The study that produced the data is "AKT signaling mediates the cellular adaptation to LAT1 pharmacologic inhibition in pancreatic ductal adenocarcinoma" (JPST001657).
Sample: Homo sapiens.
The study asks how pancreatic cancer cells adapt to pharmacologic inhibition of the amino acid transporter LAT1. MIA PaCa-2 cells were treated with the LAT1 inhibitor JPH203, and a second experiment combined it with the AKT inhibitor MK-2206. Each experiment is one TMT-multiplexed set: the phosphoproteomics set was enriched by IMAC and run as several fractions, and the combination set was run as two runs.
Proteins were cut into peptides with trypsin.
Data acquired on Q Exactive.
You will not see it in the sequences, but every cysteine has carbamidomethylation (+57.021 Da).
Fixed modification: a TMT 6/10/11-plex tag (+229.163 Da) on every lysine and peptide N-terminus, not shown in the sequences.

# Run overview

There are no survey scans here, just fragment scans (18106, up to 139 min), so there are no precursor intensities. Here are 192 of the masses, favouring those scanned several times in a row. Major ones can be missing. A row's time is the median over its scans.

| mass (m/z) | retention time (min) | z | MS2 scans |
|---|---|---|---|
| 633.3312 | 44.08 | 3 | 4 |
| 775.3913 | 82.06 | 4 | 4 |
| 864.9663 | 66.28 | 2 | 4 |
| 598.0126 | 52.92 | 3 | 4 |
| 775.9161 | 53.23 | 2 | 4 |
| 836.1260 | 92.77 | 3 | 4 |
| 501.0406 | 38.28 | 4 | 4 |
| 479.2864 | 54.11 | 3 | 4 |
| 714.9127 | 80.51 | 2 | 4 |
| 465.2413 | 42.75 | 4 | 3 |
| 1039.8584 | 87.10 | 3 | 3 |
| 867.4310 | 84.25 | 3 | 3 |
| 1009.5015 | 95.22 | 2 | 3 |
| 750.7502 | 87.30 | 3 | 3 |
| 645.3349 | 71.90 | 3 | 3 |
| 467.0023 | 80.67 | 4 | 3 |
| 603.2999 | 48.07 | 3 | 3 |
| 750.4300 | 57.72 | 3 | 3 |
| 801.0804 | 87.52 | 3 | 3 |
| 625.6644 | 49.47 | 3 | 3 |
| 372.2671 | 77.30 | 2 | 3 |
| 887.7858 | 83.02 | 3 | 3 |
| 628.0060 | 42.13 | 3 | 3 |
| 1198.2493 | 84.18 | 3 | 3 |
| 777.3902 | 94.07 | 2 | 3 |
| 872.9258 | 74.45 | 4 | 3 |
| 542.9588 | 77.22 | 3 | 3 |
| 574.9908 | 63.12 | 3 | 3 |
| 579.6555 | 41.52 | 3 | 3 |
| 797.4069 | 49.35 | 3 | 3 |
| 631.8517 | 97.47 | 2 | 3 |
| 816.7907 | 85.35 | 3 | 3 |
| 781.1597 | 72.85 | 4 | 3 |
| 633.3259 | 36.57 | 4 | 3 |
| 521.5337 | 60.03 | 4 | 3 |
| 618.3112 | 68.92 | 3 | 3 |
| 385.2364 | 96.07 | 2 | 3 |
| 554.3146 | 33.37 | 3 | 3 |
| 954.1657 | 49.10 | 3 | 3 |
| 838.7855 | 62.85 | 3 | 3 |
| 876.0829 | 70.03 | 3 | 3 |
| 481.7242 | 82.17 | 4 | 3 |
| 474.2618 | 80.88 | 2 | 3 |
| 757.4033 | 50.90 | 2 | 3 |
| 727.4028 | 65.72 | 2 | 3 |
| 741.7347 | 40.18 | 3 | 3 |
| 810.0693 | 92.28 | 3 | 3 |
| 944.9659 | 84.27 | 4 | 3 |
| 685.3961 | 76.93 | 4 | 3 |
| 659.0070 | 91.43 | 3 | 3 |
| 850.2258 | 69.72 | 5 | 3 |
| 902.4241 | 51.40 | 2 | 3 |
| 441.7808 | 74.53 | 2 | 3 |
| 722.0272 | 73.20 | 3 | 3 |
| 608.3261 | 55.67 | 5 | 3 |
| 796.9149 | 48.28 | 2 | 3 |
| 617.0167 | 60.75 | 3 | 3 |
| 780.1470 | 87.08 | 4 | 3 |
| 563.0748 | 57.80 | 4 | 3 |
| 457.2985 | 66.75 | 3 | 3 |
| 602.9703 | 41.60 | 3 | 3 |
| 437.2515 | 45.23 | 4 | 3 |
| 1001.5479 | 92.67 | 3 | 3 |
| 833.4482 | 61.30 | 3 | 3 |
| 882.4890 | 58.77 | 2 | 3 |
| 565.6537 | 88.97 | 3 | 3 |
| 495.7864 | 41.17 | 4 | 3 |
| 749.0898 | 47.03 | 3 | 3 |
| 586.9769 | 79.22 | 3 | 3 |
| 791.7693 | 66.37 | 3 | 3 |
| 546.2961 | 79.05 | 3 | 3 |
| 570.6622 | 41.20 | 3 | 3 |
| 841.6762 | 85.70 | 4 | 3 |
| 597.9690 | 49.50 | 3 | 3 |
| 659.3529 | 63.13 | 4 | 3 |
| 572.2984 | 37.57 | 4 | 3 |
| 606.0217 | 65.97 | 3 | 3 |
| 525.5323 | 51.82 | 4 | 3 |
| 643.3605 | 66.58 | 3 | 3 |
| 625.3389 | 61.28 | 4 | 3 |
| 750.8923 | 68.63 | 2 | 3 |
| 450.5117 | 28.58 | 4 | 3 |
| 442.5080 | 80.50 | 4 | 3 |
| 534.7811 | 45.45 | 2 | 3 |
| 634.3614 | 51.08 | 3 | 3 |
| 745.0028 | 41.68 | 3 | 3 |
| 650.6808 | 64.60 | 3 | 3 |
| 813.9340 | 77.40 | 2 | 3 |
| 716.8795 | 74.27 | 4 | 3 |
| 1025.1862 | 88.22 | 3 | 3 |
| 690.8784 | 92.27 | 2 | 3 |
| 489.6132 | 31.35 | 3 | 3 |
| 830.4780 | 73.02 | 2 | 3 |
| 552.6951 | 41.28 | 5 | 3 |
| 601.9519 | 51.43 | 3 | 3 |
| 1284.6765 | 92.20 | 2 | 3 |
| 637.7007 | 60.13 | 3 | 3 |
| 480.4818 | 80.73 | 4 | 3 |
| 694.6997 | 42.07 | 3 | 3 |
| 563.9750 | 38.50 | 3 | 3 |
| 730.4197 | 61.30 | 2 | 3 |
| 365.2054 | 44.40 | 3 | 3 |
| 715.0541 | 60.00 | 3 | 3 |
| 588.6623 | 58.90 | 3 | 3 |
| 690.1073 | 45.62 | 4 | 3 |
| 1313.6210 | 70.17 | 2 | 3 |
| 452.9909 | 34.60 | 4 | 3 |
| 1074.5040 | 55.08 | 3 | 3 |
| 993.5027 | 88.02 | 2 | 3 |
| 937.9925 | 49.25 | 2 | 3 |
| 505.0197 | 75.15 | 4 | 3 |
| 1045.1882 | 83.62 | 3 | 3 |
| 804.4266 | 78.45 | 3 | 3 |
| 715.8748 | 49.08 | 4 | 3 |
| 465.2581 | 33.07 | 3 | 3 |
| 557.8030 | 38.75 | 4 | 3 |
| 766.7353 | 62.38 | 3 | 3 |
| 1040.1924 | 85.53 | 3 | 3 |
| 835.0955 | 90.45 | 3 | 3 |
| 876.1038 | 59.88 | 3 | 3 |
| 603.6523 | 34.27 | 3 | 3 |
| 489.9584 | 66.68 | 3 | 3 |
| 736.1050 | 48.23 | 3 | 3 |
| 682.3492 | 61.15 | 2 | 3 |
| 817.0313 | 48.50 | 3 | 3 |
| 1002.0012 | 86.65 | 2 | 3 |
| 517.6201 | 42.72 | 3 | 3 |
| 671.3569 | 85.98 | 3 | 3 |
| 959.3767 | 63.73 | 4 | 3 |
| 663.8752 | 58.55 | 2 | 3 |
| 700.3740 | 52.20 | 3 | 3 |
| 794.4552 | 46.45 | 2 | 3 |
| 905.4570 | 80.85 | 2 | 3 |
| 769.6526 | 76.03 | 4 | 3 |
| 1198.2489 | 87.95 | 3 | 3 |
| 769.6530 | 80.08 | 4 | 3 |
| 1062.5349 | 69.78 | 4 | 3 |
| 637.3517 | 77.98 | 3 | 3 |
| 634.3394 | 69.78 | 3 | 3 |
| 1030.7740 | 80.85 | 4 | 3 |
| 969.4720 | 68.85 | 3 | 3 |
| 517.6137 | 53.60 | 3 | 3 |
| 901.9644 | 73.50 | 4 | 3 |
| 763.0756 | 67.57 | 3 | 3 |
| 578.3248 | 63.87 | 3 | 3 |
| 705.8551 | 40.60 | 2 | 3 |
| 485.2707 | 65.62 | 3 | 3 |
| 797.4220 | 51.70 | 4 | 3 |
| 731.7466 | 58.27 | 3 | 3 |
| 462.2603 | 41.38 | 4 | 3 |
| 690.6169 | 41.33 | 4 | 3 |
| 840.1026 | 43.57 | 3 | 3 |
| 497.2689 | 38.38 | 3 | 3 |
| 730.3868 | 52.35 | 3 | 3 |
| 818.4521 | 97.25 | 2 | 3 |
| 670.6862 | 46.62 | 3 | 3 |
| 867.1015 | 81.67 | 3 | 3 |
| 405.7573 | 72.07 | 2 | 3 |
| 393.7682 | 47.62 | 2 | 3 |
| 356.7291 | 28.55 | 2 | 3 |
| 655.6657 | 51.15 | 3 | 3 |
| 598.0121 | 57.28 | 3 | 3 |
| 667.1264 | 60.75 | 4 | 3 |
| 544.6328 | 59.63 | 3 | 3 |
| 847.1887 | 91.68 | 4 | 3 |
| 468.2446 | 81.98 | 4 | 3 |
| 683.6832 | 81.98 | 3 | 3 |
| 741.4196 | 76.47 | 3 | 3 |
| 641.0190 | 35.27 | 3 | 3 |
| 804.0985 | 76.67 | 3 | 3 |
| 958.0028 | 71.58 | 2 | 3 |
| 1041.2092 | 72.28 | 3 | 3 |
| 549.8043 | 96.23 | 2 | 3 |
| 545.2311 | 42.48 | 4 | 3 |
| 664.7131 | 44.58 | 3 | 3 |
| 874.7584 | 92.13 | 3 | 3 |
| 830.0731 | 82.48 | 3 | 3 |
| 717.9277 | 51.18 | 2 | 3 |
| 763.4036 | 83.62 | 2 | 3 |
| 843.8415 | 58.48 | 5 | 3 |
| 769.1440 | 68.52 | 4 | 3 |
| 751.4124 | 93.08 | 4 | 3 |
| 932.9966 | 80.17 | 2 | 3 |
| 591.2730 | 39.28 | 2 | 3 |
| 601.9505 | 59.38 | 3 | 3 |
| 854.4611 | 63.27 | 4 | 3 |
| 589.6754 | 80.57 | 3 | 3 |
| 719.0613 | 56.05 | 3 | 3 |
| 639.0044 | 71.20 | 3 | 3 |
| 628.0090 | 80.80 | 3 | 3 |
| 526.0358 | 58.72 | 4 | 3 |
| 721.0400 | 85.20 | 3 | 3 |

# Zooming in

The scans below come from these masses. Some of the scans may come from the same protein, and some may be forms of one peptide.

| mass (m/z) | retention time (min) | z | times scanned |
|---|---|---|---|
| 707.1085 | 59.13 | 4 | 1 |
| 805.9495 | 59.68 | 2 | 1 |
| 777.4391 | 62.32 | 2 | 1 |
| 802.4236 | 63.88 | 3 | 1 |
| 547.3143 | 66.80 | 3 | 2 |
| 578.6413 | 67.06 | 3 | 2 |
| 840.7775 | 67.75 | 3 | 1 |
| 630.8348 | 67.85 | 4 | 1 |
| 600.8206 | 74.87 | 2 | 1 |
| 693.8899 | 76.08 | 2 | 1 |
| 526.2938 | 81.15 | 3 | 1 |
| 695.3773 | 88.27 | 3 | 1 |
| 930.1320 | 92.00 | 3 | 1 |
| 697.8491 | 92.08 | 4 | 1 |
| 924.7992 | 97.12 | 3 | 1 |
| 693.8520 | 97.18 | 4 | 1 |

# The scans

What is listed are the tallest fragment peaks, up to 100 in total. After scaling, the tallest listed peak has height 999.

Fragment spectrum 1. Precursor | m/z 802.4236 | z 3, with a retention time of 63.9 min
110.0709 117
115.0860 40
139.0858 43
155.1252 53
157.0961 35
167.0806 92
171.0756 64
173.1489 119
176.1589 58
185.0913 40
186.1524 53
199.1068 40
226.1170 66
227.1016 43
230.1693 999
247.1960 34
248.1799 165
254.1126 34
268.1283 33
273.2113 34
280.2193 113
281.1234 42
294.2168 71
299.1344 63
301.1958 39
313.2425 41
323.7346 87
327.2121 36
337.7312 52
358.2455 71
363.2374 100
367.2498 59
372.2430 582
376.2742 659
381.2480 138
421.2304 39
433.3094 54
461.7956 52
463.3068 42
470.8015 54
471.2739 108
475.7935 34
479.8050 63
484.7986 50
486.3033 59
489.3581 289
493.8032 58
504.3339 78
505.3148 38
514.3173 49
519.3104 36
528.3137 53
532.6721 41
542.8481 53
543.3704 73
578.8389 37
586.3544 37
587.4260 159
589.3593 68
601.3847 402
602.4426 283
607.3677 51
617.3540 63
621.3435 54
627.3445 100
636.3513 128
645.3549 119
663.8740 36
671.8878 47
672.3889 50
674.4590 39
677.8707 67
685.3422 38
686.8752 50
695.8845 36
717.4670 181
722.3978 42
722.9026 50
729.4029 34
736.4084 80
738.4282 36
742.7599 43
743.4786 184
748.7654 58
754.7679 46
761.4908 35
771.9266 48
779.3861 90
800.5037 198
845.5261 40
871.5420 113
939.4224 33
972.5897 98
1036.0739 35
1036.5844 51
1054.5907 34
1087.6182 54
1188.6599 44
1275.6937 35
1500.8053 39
Peptide candidates:
1) KSS[Phospho]PQSTDTAM[Oxidation]DLLK: 0.75
2) KSSPQS[Phospho]TDTAM[Oxidation]DLLK: 0.20
Assignments (first sequence):
whole tag: 230.1693
b1 2+: 294.2168
b2 2+: 337.7312
b3-H3PO4 2+: 372.2430
y1: 376.2742
b3 2+: 421.2304
b5-H3PO4 2+: 484.7986
y2: 489.3581
b6-H3PO4 2+: 528.3137
b7-H3PO4 2+: 578.8389
b1: 587.4260
y3: 602.4426
b8-H3PO4 2+: 636.3513
b2: 674.4590
b8 2+: 685.3422
b9-H3PO4 2+: 686.8752
y4: 717.4670
b10-H3PO4 2+: 722.3978
b10-H3PO4 2+ isotope: 722.9026
b3-H3PO4: 743.4786
y5-CH4SO: 800.5037
y6-CH4SO: 871.5420
y7-CH4SO: 972.5897
y7: 1036.5844
y8-CH4SO: 1087.6182
y9-CH4SO: 1188.6599
y10-CH4SO: 1275.6937
y12-CH4SO: 1500.8053

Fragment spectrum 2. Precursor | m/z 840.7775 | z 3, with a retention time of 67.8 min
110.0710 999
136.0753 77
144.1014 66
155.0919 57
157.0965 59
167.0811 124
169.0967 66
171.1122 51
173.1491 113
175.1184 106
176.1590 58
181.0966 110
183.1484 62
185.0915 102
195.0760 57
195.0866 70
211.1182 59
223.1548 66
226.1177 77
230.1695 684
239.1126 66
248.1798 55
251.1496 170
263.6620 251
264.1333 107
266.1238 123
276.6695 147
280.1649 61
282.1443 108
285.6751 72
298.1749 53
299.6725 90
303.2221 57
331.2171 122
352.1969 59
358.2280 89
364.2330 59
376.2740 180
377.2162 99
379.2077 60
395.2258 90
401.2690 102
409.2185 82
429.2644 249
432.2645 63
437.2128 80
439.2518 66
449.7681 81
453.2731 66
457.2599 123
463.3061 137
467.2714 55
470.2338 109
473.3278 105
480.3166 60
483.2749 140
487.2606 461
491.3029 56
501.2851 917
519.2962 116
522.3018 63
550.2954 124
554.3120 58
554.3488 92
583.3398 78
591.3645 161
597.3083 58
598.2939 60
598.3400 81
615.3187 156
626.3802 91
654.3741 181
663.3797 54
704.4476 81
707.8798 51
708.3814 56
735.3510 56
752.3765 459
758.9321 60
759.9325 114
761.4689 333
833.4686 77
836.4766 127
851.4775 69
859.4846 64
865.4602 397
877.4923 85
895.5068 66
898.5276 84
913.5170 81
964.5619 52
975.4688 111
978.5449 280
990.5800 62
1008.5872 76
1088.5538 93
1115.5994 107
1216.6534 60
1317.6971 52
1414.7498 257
Peptide candidates:
1) TTS[Phospho]PPLSIPTTHLIHQPAGSR: 0.95
Assignments:
imm. H: 110.0710
int(PA): 169.0967
y1: 175.1184
int(TH-CO): 211.1182
int(HL-CO): 223.1548
int(QP): 226.1177
whole tag: 230.1695
int(TH): 239.1126
int(HL): 251.1496
int(HQ): 266.1238
int(PLS-H2O): 280.1649
int(PLS): 298.1749
a1: 303.2221
b1: 331.2171
int(THL): 352.1969
int(HLI): 364.2330
int(IHQ): 379.2077
int(PPLS): 395.2258
b2: 432.2645
int(PTTH): 437.2128
y5-NH3: 470.2338
y5: 487.2606
b3-H3PO4: 501.2851
int(PTTHL): 550.2954
y6-H2O: 597.3083
y6-NH3: 598.2939
b4-H3PO4: 598.3400
y6: 615.3187
int(PTTHLI): 663.3797
y13 2+: 707.8798
y13 2+ isotope: 708.3814
y7-NH3: 735.3510
y7: 752.3765
y8: 865.4602
b7-H3PO4: 895.5068
b7-H2O: 975.4688
y9: 978.5449
b8-H3PO4: 1008.5872
b8-H2O: 1088.5538
y10: 1115.5994
y11: 1216.6534
y12: 1317.6971
y13: 1414.7498

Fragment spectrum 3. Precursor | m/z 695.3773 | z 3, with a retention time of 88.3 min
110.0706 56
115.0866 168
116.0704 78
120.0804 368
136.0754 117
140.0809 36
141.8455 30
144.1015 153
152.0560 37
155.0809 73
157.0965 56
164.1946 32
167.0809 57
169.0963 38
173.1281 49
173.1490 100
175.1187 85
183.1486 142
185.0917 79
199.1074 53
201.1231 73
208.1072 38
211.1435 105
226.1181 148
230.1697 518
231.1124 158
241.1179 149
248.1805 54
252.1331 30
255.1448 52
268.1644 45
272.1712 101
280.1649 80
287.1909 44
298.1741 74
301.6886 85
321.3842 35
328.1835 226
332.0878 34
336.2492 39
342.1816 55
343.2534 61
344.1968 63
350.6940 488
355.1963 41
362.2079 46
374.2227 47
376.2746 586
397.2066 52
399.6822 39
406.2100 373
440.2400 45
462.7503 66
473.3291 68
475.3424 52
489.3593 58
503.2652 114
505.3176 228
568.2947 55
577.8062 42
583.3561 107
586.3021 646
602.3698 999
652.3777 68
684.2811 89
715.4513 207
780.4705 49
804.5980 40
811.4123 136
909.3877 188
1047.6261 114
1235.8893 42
Peptide candidates:
1) GSET[Phospho]PQLFTVLPEK: 0.99
Assignments:
imm. F: 120.0804
int(TV-CO): 173.1281
int(LP-CO): 183.1486
int(TV): 201.1231
int(LP): 211.1435
int(PQ): 226.1181
whole tag: 230.1697
b1: 287.1909
y3 2+: 301.6886
int(LFT-H2O): 344.1968
int(LFT): 362.2079
b2: 374.2227
y1: 376.2746
b3: 503.2652
y2: 505.3176
b4-H3PO4: 586.3021
y3: 602.3698
b4: 684.2811
y4: 715.4513
b6-H3PO4: 811.4123
b6: 909.3877

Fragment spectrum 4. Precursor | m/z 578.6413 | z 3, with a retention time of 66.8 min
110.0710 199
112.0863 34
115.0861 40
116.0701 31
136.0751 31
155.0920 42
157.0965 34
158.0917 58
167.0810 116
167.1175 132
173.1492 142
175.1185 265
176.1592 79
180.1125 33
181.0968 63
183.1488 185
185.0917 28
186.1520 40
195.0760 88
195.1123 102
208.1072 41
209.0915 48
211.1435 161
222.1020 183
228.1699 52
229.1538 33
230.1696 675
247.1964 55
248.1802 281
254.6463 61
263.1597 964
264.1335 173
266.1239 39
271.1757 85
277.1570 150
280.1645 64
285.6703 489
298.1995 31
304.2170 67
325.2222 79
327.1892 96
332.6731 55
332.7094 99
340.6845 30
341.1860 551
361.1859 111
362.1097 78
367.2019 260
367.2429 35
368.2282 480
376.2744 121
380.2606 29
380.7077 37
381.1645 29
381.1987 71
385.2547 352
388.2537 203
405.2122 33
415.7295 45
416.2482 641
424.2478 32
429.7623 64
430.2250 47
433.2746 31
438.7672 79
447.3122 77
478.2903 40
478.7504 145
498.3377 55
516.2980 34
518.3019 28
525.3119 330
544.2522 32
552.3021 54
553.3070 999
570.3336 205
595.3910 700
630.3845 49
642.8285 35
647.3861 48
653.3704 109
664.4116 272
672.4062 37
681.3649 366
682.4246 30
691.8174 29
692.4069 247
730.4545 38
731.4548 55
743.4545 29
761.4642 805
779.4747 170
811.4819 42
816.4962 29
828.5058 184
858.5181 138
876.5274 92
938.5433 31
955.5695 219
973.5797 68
Peptide candidates:
1) WHQPPPS[Phospho]PLPLR: 0.99
Assignments:
imm. H: 110.0710
imm. R-NH3: 112.0863
y1-NH3: 158.0917
int(PP-CO): 167.1175
y1: 175.1185
int(PL-CO): 183.1488
int(PP): 195.1123
int(PL): 211.1435
whole tag: 230.1696
int(HQ): 266.1239
y2-NH3: 271.1757
b2 2+: 277.1570
y5 2+: 298.1995
b3-NH3 2+: 332.6731
y6-H3PO4 2+: 332.7094
b3 2+: 341.1860
int(PPS[Phospho]): 362.1097
y3-H2O: 367.2429
y3-NH3: 368.2282
b4-H2O 2+: 380.7077
b4-NH3 2+: 381.1987
y3: 385.2547
a1: 388.2537
b1: 416.2482
y8-H3PO4 2+: 429.7623
y7 2+: 430.2250
y9-H3PO4 2+: 478.2903
y8 2+: 478.7504
y4: 498.3377
a2: 525.3119
b2: 553.3070
y5: 595.3910
a3: 653.3704
y6-H3PO4: 664.4116
b3: 681.3649
y7-H3PO4: 761.4642
y8-H3PO4: 858.5181
y9-H3PO4: 955.5695

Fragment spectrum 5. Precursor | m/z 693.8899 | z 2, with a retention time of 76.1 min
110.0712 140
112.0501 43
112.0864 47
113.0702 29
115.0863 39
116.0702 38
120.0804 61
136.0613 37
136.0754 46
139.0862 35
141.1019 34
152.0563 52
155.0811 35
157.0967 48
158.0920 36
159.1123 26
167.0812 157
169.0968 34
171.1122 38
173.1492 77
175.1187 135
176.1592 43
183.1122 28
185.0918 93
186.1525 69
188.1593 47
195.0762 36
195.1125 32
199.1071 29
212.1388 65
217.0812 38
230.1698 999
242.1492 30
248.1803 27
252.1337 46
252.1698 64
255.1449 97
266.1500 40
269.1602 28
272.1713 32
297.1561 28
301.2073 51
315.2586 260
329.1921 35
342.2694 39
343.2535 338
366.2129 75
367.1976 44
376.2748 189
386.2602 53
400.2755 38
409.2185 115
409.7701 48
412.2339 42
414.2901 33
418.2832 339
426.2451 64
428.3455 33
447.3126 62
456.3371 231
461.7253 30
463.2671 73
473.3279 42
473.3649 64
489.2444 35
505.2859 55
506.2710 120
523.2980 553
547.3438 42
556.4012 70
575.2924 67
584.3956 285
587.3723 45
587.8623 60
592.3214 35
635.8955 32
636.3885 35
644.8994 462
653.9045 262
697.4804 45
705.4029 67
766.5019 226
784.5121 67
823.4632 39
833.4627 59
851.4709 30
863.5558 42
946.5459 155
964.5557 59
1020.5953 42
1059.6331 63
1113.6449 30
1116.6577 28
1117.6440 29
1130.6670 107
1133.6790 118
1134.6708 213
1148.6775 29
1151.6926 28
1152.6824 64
Peptide candidates:
1) ILQLS[Phospho]PPGPR: 0.99
Assignments:
imm. R-NH3: 112.0864
y1-NH3: 158.0920
y1: 175.1187
whole tag: 230.1698
int(PPG): 252.1337
y2-NH3: 255.1449
y2: 272.1713
a1: 315.2586
y3: 329.1921
b1: 343.2535
y4-NH3: 409.2185
y4: 426.2451
a2: 428.3455
b2: 456.3371
y5-NH3: 506.2710
y5: 523.2980
a3: 556.4012
b3: 584.3956
y6-H3PO4: 592.3214
precursor-H3PO4 2+: 644.8994
b4: 697.4804
y7-H3PO4: 705.4029
b5-H3PO4: 766.5019
y8-H3PO4: 833.4627
b6-H3PO4: 863.5558
y9-H3PO4: 946.5459

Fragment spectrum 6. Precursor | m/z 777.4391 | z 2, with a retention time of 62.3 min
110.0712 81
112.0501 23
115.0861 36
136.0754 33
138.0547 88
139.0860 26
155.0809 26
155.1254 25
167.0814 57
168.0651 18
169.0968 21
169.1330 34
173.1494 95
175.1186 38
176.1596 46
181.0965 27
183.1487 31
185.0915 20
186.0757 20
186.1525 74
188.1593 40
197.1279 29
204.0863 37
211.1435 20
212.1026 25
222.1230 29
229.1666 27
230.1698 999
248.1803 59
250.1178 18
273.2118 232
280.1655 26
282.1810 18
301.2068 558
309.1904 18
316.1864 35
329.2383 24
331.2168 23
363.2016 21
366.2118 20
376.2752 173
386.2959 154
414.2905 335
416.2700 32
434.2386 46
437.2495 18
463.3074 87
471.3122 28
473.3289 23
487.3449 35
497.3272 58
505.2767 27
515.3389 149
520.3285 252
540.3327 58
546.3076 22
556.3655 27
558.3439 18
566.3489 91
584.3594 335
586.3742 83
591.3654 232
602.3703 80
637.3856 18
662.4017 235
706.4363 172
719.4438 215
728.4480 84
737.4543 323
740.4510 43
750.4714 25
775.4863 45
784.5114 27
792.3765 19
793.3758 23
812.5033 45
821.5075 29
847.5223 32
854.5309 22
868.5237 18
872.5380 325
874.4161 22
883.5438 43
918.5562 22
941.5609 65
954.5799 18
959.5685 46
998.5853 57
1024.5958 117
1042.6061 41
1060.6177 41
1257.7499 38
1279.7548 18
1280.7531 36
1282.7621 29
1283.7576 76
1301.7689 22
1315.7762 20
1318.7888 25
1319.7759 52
Peptide candidates:
1) AITS[Phospho]PLAAGSK: 0.98
Assignments:
int(PL-CO): 183.1487
int(PL): 211.1435
whole tag: 230.1698
a1: 273.2118
int(PLA): 282.1810
b1: 301.2068
y1: 376.2752
a2: 386.2959
b2: 414.2905
y2: 463.3074
a3: 487.3449
b3-H2O: 497.3272
b3: 515.3389
y3: 520.3285
b4-H3PO4: 584.3594
y4: 591.3654
y5: 662.4017
precursor-H3PO4 2+: 728.4480
y6: 775.4863
y7-H2O: 854.5309
y7: 872.5380
y8-H3PO4: 941.5609
y9-H3PO4: 1042.6061

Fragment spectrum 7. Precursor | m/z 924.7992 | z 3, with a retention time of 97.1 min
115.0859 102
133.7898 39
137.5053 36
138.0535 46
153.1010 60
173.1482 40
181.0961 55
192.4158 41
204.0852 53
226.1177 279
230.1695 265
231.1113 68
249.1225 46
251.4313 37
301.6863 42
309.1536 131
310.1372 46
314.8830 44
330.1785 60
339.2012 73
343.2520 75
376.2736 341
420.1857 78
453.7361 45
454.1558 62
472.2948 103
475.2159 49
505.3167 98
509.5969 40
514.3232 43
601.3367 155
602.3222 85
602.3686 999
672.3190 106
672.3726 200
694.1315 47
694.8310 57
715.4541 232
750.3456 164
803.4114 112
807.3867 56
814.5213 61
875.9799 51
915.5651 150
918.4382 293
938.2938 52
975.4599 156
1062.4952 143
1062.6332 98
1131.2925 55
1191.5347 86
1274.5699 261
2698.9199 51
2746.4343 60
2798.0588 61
Compared with scan 3, this peptide measures about 688.27 Da heavier. Shared peaks include that scan's y1, y2, y3, y3 2+ and y4. Moved by the same mass: scan 3's b1 to 975.4599 (b7 here), b2 to 1062.4952 (b8 here), b3 to 1191.5347 (b9 here).
Peptide candidates:
1) IEEAMDGSET[Phospho]PQLFTVLPEK: 0.99
Assignments:
int(PQ): 226.1177
whole tag: 230.1695
int(FT-H2O): 231.1113
int(FT): 249.1225
y3 2+: 301.6863
int(PQL): 339.2012
b1: 343.2520
y1: 376.2736
b2: 472.2948
y2: 505.3167
b3: 601.3367
y3: 602.3686
b4: 672.3726
y4: 715.4541
b5: 803.4114
y5: 814.5213
y6: 915.5651
b6: 918.4382
b7: 975.4599
b8: 1062.4952
y7: 1062.6332
b9: 1191.5347
b10-H3PO4: 1274.5699

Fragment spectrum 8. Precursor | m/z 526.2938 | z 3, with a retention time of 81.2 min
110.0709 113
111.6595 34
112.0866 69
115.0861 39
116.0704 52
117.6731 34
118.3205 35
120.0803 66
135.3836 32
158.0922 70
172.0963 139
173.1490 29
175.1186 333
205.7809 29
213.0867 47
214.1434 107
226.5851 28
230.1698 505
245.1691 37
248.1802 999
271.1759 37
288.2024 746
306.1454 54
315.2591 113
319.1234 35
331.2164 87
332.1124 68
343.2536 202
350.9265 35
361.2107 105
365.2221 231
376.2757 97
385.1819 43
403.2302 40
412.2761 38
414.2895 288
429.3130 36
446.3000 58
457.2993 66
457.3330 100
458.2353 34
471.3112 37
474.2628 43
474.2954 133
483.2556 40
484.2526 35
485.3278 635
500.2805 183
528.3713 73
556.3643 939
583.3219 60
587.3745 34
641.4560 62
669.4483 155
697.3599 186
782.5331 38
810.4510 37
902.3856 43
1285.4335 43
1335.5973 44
Peptide candidates:
1) IAAAILNT[Phospho]PDLR: 0.99
Assignments:
imm. R-NH3: 112.0866
y1-NH3: 158.0922
y1: 175.1186
int(PD): 213.0867
whole tag: 230.1698
y2-NH3: 271.1759
y2: 288.2024
a1: 315.2591
b1: 343.2536
y3: 403.2302
b2: 414.2895
a3: 457.3330
y4-NH3: 483.2556
b3: 485.3278
y4: 500.2805
a4: 528.3713
b4: 556.3643
y5-H3PO4: 583.3219
a5: 641.4560
b5: 669.4483
y6-H3PO4: 697.3599
b6: 782.5331
y7-H3PO4: 810.4510

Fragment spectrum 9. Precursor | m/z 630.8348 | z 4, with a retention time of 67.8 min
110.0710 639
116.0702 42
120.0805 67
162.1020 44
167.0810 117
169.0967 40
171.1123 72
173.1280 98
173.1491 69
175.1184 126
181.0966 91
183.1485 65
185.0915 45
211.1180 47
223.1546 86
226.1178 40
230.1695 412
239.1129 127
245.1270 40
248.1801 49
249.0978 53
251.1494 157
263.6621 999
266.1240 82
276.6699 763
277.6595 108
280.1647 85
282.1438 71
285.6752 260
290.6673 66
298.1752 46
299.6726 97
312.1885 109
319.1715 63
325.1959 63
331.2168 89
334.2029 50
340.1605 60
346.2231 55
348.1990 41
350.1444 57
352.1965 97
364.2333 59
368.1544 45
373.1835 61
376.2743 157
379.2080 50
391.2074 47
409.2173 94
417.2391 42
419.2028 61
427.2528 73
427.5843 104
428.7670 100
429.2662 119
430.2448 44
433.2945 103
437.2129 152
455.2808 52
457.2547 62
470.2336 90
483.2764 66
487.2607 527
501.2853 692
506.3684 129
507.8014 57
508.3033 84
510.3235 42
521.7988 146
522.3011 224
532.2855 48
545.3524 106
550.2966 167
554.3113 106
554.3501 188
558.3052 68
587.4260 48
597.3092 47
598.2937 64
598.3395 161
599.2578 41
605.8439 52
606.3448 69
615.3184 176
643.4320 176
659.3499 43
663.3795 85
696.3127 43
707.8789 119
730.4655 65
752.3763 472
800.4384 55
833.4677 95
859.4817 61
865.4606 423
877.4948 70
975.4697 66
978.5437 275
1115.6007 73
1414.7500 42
The same neutral mass as scan 2, at another charge and at about the same time. A modification may sit on another residue here, which would move the fragments between the two sites. Recurring here: that scan's y5, y6, y7, y8, y9, y10, y13 and y13 2+.
Peptide candidates:
1) TT[Phospho]SPPLSIPTTHLIHQPAGSR: 0.50
2) TTS[Phospho]PPLSIPTTHLIHQPAGSR: 0.45
Assignments (first sequence):
imm. H: 110.0710
y1: 175.1184
int(PAG): 226.1178
whole tag: 230.1695
int(PLS-H2O): 280.1647
int(SPP): 282.1438
int(PLS): 298.1752
int(IPT): 312.1885
y3: 319.1715
b1: 331.2168
int(TTH): 340.1605
int(THL): 352.1965
int(HLI): 364.2333
y4-NH3: 373.1835
int(IHQ): 379.2080
int(PTTH): 437.2129
y5-NH3: 470.2336
y5: 487.2607
b3-H3PO4: 501.2853
int(PTTHL): 550.2966
y10 2+: 558.3052
y6-H2O: 597.3092
y6-NH3: 598.2937
b4-H3PO4: 598.3395
b3: 599.2578
y6: 615.3184
y12 2+: 659.3499
int(PTTHLI): 663.3795
b4: 696.3127
y13 2+: 707.8789
y7: 752.3763
y8: 865.4606
b7-H2O: 975.4697
y9: 978.5437
y10: 1115.6007
y13: 1414.7500

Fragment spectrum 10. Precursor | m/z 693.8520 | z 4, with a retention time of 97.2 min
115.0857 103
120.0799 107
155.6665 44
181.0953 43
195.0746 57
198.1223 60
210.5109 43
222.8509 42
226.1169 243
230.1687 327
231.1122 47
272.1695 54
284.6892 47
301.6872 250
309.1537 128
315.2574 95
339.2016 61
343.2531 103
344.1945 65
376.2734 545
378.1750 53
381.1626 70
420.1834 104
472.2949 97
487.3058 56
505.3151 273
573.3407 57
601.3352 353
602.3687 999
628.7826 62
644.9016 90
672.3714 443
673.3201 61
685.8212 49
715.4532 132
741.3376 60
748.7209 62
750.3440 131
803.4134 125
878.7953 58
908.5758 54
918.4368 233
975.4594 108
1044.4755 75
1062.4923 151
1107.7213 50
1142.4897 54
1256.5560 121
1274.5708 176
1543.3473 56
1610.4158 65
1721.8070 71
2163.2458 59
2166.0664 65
Same neutral mass as scan 7, at another charge and at about the same time. The peaks in common include that scan's b6, b7, b8, y1, y2, y3, y3 2+ and y4.
Peptide candidates:
1) IEEAMDGSET[Phospho]PQLFTVLPEK: 0.90
Assignments:
imm. F: 120.0799
int(PQ-CO): 198.1223
int(PQ): 226.1169
whole tag: 230.1687
y3 2+: 301.6872
a1: 315.2574
int(PQL): 339.2016
b1: 343.2531
y1: 376.2734
b2: 472.2949
y2-H2O: 487.3058
y2: 505.3151
a3: 573.3407
b3: 601.3352
y3: 602.3687
b4: 672.3714
y4: 715.4532
b5: 803.4134
b6: 918.4368
b7: 975.4594
b8-H2O: 1044.4755
b8: 1062.4923
b10-H3PO4: 1274.5708

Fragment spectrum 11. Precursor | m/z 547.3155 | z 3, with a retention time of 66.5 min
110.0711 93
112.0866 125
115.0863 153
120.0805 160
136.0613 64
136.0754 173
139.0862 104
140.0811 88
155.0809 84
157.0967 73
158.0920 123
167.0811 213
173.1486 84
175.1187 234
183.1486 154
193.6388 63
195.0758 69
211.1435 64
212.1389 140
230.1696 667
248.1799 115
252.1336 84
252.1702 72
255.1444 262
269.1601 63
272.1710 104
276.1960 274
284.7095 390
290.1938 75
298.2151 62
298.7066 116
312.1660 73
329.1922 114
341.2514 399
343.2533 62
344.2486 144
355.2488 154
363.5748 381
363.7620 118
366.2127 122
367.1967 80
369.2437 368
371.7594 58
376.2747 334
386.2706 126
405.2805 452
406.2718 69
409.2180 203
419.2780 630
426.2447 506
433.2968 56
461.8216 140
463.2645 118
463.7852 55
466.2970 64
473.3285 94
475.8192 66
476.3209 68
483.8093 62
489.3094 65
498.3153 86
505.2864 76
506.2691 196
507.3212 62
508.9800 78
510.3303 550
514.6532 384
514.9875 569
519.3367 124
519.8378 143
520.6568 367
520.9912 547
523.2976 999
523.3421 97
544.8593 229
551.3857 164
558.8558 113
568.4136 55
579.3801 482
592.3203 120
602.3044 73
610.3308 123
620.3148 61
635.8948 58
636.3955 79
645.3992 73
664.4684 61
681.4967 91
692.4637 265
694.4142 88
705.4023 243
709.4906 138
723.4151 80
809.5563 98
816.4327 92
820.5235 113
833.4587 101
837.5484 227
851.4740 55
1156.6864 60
Relative to scan 5, the neutral mass is about 253.16 Da heavier. Shared peaks include that scan's y1, y2, y3, y4 and y5. Moved by the same mass: scan 5's b2 to 709.4906 (b4 here), b3 to 837.5484 (b5 here).
Peptide candidates:
1) RPILQLS[Phospho]PPGPR: 0.99
Assignments:
imm. R-NH3: 112.0866
int(PG): 155.0809
y1-NH3: 158.0920
y1: 175.1187
int(PI-CO): 183.1486
b1 2+: 193.6388
int(PI): 211.1435
whole tag: 230.1696
int(PPG): 252.1336
y2-NH3: 255.1444
y2: 272.1710
b3-NH3 2+: 290.1938
b3 2+: 298.7066
y3-NH3: 312.1660
y3: 329.1922
b4 2+: 355.2488
b1: 386.2706
y4-NH3: 409.2180
b5 2+: 419.2780
y4: 426.2447
b2-NH3: 466.2970
b6 2+: 475.8192
b6 2+ isotope: 476.3209
y5-NH3: 506.2691
b7-H3PO4 2+: 510.3303
precursor-H3PO4 3+: 514.6532
precursor-H3PO4 3+ isotope: 514.9875
y5: 523.2976
b8-H3PO4 2+: 558.8558
a3: 568.4136
b3-NH3: 579.3801
y6-H3PO4: 592.3203
b10-H3PO4 2+: 635.8948
b10-H3PO4 2+ isotope: 636.3955
a4: 681.4967
b4-NH3: 692.4637
y7-H3PO4: 705.4023
b4: 709.4906
a5: 809.5563
b5-NH3: 820.5235
y8-H3PO4: 833.4587
b5: 837.5484
y11-H3PO4: 1156.6864

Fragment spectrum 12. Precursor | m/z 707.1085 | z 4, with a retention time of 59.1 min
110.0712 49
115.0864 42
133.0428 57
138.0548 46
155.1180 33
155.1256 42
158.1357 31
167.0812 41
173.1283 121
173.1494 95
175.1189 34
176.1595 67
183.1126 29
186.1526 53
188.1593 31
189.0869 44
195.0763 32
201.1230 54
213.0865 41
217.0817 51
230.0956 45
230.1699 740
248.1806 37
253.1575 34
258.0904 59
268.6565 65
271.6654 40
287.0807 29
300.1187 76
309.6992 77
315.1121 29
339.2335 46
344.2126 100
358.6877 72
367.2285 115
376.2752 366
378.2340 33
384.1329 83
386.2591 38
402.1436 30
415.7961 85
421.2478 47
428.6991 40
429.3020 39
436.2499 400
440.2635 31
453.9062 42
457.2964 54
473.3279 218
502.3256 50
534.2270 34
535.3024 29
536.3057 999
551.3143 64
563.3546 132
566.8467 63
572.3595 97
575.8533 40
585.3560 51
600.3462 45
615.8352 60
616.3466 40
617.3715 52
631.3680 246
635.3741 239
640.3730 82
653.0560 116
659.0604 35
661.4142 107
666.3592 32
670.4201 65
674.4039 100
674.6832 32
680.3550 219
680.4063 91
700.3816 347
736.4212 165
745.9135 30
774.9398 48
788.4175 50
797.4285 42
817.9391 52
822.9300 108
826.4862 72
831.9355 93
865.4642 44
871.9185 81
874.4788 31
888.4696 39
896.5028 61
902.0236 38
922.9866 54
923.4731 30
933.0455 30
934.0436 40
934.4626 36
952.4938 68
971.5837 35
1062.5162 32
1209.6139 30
Peptide candidates:
1) HS[Phospho]PIKEEPCGSLSETVCK: 0.99
Assignments:
imm. H: 110.0712
imm. C(cam): 133.0428
int(SL-CO): 173.1283
int(SL-H2O): 183.1126
int(SE-CO): 189.0869
int(SL): 201.1230
int(SE): 217.0817
int(PC-CO): 230.0956
whole tag: 230.1699
int(PC): 258.0904
y2 2+: 268.6565
int(PCG): 315.1121
a1: 339.2335
b1: 367.2285
y1: 376.2752
int(PCGS): 402.1436
b2-H3PO4: 436.2499
b7 3+: 453.9062
b5-H3PO4 2+: 502.3256
b2: 534.2270
y2: 536.3057
b5 2+: 551.3143
b6-H3PO4 2+: 566.8467
b6 2+: 615.8352
int(KEE): 616.3466
b7-H3PO4 2+: 631.3680
y3: 635.3741
b7 2+: 680.3550
y4: 736.4212
b10-H3PO4 2+: 788.4175
int(PIKEE): 826.4862
b11-H3PO4 2+: 831.9355
y5: 865.4642
b11-H2O 2+: 871.9185
b12-H3PO4 2+: 888.4696
y6: 952.4938

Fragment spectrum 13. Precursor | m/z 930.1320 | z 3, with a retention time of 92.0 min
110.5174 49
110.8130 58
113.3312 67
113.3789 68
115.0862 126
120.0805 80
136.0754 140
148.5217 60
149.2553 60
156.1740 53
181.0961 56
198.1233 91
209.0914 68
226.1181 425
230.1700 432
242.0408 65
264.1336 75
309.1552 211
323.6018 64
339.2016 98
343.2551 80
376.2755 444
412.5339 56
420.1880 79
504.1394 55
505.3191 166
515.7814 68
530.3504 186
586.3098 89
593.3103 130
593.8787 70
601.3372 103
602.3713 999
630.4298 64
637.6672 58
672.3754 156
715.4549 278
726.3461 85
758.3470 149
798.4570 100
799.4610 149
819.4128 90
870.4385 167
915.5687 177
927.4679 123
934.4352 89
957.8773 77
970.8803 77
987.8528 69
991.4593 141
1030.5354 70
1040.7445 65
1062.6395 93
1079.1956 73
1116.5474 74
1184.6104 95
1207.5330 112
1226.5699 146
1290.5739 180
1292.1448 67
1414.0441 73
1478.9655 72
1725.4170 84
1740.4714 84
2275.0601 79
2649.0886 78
Against scan 10, the neutral mass is about 16.00 Da heavier. Shared peaks include that scan's b1, b3, b4, y1, y2, y3 and y4. Shifted by that mass: that scan's b5 to 819.4128, b6 to 934.4352, b7 to 991.4593.
Peptide candidates:
1) IEEAM[Oxidation]DGSET[Phospho]PQLFTVLPEK: 0.98
Assignments:
imm. F: 120.0805
whole tag: 230.1700
int(PQL): 339.2016
b1: 343.2551
y1: 376.2755
y2: 505.3191
b3: 601.3372
y3: 602.3713
b4: 672.3754
y4: 715.4549
b5: 819.4128
b6-CH4SO: 870.4385
y6: 915.5687
b7-CH4SO: 927.4679
b6: 934.4352
b7: 991.4593
y7: 1062.6395
b9: 1207.5330
b10-H3PO4: 1290.5739

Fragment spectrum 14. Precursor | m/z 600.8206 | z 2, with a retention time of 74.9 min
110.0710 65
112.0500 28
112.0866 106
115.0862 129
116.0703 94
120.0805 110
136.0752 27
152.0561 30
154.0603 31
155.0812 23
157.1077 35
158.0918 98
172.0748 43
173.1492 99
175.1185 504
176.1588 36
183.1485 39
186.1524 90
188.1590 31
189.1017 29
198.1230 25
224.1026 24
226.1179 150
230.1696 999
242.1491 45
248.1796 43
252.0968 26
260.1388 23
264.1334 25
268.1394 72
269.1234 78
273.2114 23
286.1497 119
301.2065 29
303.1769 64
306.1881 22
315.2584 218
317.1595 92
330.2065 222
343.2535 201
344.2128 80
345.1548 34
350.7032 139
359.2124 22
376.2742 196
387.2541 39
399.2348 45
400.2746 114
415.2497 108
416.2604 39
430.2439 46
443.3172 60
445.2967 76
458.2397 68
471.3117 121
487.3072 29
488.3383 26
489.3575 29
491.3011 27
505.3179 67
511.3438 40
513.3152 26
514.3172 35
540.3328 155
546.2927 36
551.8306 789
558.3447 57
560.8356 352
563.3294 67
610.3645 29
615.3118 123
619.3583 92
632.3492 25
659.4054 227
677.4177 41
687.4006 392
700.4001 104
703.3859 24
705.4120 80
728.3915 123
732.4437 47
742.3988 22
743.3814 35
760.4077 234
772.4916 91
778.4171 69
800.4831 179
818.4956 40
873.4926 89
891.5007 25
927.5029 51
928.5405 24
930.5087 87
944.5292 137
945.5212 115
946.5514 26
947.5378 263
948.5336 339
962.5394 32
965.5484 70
Peptide candidates:
1) IGAS[Phospho]FLQR: 0.99
Assignments:
imm. R-NH3: 112.0866
imm. F: 120.0805
y1-H2O: 157.1077
y1-NH3: 158.0918
y1: 175.1185
whole tag: 230.1696
y2-NH3: 286.1497
y2: 303.1769
a1: 315.2584
b1: 343.2535
y3-NH3: 399.2348
b2: 400.2746
y3: 416.2604
a3: 443.3172
b3: 471.3117
b4-H3PO4: 540.3328
precursor-H3PO4 2+: 551.8306
y4: 563.3294
y5-H3PO4: 632.3492
b5-H3PO4: 687.4006
y6-H3PO4: 703.3859
y7-H3PO4: 760.4077
b6-H3PO4: 800.4831
b7-H3PO4: 928.5405

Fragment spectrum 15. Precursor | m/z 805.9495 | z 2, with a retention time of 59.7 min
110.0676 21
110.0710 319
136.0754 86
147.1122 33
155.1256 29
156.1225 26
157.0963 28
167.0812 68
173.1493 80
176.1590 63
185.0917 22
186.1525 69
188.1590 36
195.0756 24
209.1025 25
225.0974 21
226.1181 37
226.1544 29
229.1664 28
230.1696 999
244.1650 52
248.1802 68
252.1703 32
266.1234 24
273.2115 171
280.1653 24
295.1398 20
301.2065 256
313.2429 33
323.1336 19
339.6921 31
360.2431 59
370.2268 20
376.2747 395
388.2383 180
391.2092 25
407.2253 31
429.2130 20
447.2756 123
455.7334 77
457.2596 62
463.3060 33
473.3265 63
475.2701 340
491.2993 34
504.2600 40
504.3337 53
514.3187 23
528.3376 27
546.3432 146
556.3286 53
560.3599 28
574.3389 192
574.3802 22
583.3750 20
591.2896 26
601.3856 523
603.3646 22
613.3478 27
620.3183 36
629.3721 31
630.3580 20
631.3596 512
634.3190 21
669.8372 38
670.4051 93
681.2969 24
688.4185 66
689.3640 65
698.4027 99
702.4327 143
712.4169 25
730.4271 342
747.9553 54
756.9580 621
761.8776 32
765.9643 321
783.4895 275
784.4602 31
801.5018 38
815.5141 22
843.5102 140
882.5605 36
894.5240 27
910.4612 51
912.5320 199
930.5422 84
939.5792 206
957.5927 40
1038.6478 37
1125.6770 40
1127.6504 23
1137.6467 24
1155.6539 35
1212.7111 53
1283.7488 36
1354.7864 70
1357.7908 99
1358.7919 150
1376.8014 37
Peptide candidates:
1) ASSVGVLS[Phospho]PQK: 0.99
Assignments:
int(VG): 157.0963
int(PQ): 226.1181
whole tag: 230.1696
a1: 273.2115
b1: 301.2065
a2: 360.2431
b2-H2O: 370.2268
y1: 376.2747
b2: 388.2383
a3: 447.2756
b3-H2O: 457.2596
b3: 475.2701
y2: 504.3337
a4: 546.3432
b4-H2O: 556.3286
b4: 574.3389
y3-H2O: 583.3750
y3: 601.3856
a5: 603.3646
b5-H2O: 613.3478
b5: 631.3596
y4-H3PO4: 670.4051
a6: 702.4327
b6-H2O: 712.4169
b6: 730.4271
precursor-H3PO4 2+: 756.9580
y5-H3PO4: 783.4895
a7: 815.5141
b7: 843.5102
y6-H3PO4: 882.5605
b8-H3PO4: 912.5320
y7-H3PO4: 939.5792
y8-H3PO4: 1038.6478
y9-H3PO4: 1125.6770
b10-H3PO4: 1137.6467
y10-H3PO4: 1212.7111

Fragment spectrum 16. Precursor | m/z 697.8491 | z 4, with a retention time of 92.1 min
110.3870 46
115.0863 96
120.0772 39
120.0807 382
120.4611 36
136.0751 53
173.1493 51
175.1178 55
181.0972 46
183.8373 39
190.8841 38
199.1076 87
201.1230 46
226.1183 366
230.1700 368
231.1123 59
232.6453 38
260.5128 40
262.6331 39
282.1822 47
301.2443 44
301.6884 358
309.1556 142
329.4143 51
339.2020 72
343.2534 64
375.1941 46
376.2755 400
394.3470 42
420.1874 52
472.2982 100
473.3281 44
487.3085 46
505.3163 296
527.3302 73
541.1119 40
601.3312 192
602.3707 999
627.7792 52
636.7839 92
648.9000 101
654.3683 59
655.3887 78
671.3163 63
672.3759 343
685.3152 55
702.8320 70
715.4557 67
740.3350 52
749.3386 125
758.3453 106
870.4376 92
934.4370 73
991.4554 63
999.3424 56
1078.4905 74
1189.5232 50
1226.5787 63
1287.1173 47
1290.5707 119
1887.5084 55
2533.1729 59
Same neutral mass as scan 13, in a different charge state and at about the same time. The peaks in common include scan 13's b1, b4, b6, b7, y1, y2, y3 and y4.
Peptide candidates:
1) IEEAM[Oxidation]DGSET[Phospho]PQLFTVLPEK: 0.85
2) IEEAM[Oxidation]DGSETPQLFT[Phospho]VLPEK: 0.10
3) IEEAM[Oxidation]DGS[Phospho]ETPQLFTVLPEK: 0.05
Assignments (first sequence):
imm. F: 120.0807
int(TV): 201.1230
int(PQ): 226.1183
whole tag: 230.1700
y3 2+: 301.6884
int(PQL): 339.2020
b1: 343.2534
y1: 376.2755
b2: 472.2982
y2-H2O: 487.3085
y2: 505.3163
y3: 602.3707
b4-H2O: 654.3683
b4: 672.3759
y4: 715.4557
b6-CH4SO: 870.4376
b6: 934.4370
b7: 991.4554
b8: 1078.4905
b9-H2O: 1189.5232
b10-H3PO4: 1290.5707

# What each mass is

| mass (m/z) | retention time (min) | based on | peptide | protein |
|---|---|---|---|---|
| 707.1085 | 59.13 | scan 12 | HS[Phospho]PIKEEPCGSLSETVCK | MSL1 |
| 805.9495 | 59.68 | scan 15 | ASSVGVLS[Phospho]PQK | HMGXB4 |
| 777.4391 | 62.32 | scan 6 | AITS[Phospho]PLAAGSK | HMGXB4 |
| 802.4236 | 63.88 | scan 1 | KSS[Phospho]PQSTDTAM[Oxidation]DLLK (site uncertain) | HMGXB4 |
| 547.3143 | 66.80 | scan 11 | RPILQLS[Phospho]PPGPR | FNBP4 |
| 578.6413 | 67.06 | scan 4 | WHQPPPS[Phospho]PLPLR | MSL1 |
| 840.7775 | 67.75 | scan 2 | TTS[Phospho]PPLSIPTTHLIHQPAGSR | ARHGAP21 |
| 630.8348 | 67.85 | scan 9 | TT[Phospho]SPPLSIPTTHLIHQPAGSR (site uncertain) | ARHGAP21 |
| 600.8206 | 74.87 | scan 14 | IGAS[Phospho]FLQR | GOT2 |
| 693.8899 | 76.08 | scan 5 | ILQLS[Phospho]PPGPR | FNBP4 |
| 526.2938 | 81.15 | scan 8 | IAAAILNT[Phospho]PDLR | GOT2 |
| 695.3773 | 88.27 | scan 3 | GSET[Phospho]PQLFTVLPEK | SF3B2 |
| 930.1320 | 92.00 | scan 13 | IEEAM[Oxidation]DGSET[Phospho]PQLFTVLPEK | SF3B2 |
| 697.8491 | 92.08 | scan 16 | IEEAM[Oxidation]DGSET[Phospho]PQLFTVLPEK (site uncertain) | SF3B2 |
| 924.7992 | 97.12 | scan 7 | IEEAMDGSET[Phospho]PQLFTVLPEK | SF3B2 |
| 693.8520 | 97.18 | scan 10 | IEEAMDGSET[Phospho]PQLFTVLPEK | SF3B2 |

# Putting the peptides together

- Scans 1, 6 and 15: 3 peptides of HMG domain-containing protein 4 (HMGXB4, Q9UGU5). These scans cover residues 100-125 and 490-500 of its 601 residues.
- Scans 3, 7, 10, 13 and 16: 2 peptides of Splicing factor 3B subunit 2 (SF3B2, Q13435). These scans cover residues 771-790 of its 895 residues.
- Scans 4 and 12: 2 peptides of Male-specific lethal 1 homolog (MSL1, Q68DK7). These scans cover residues 361-378 and 436-447 of its 614 residues.
- Scans 5 and 11: 2 peptides of Formin-binding protein 4 (FNBP4, Q8N3X1). These scans cover residues 12-23 of its 1017 residues.
- Scans 8 and 14: 2 peptides of Aspartate aminotransferase, mitochondrial (GOT2, P00505). These scans cover residues 140-147 and 326-337 of its 430 residues.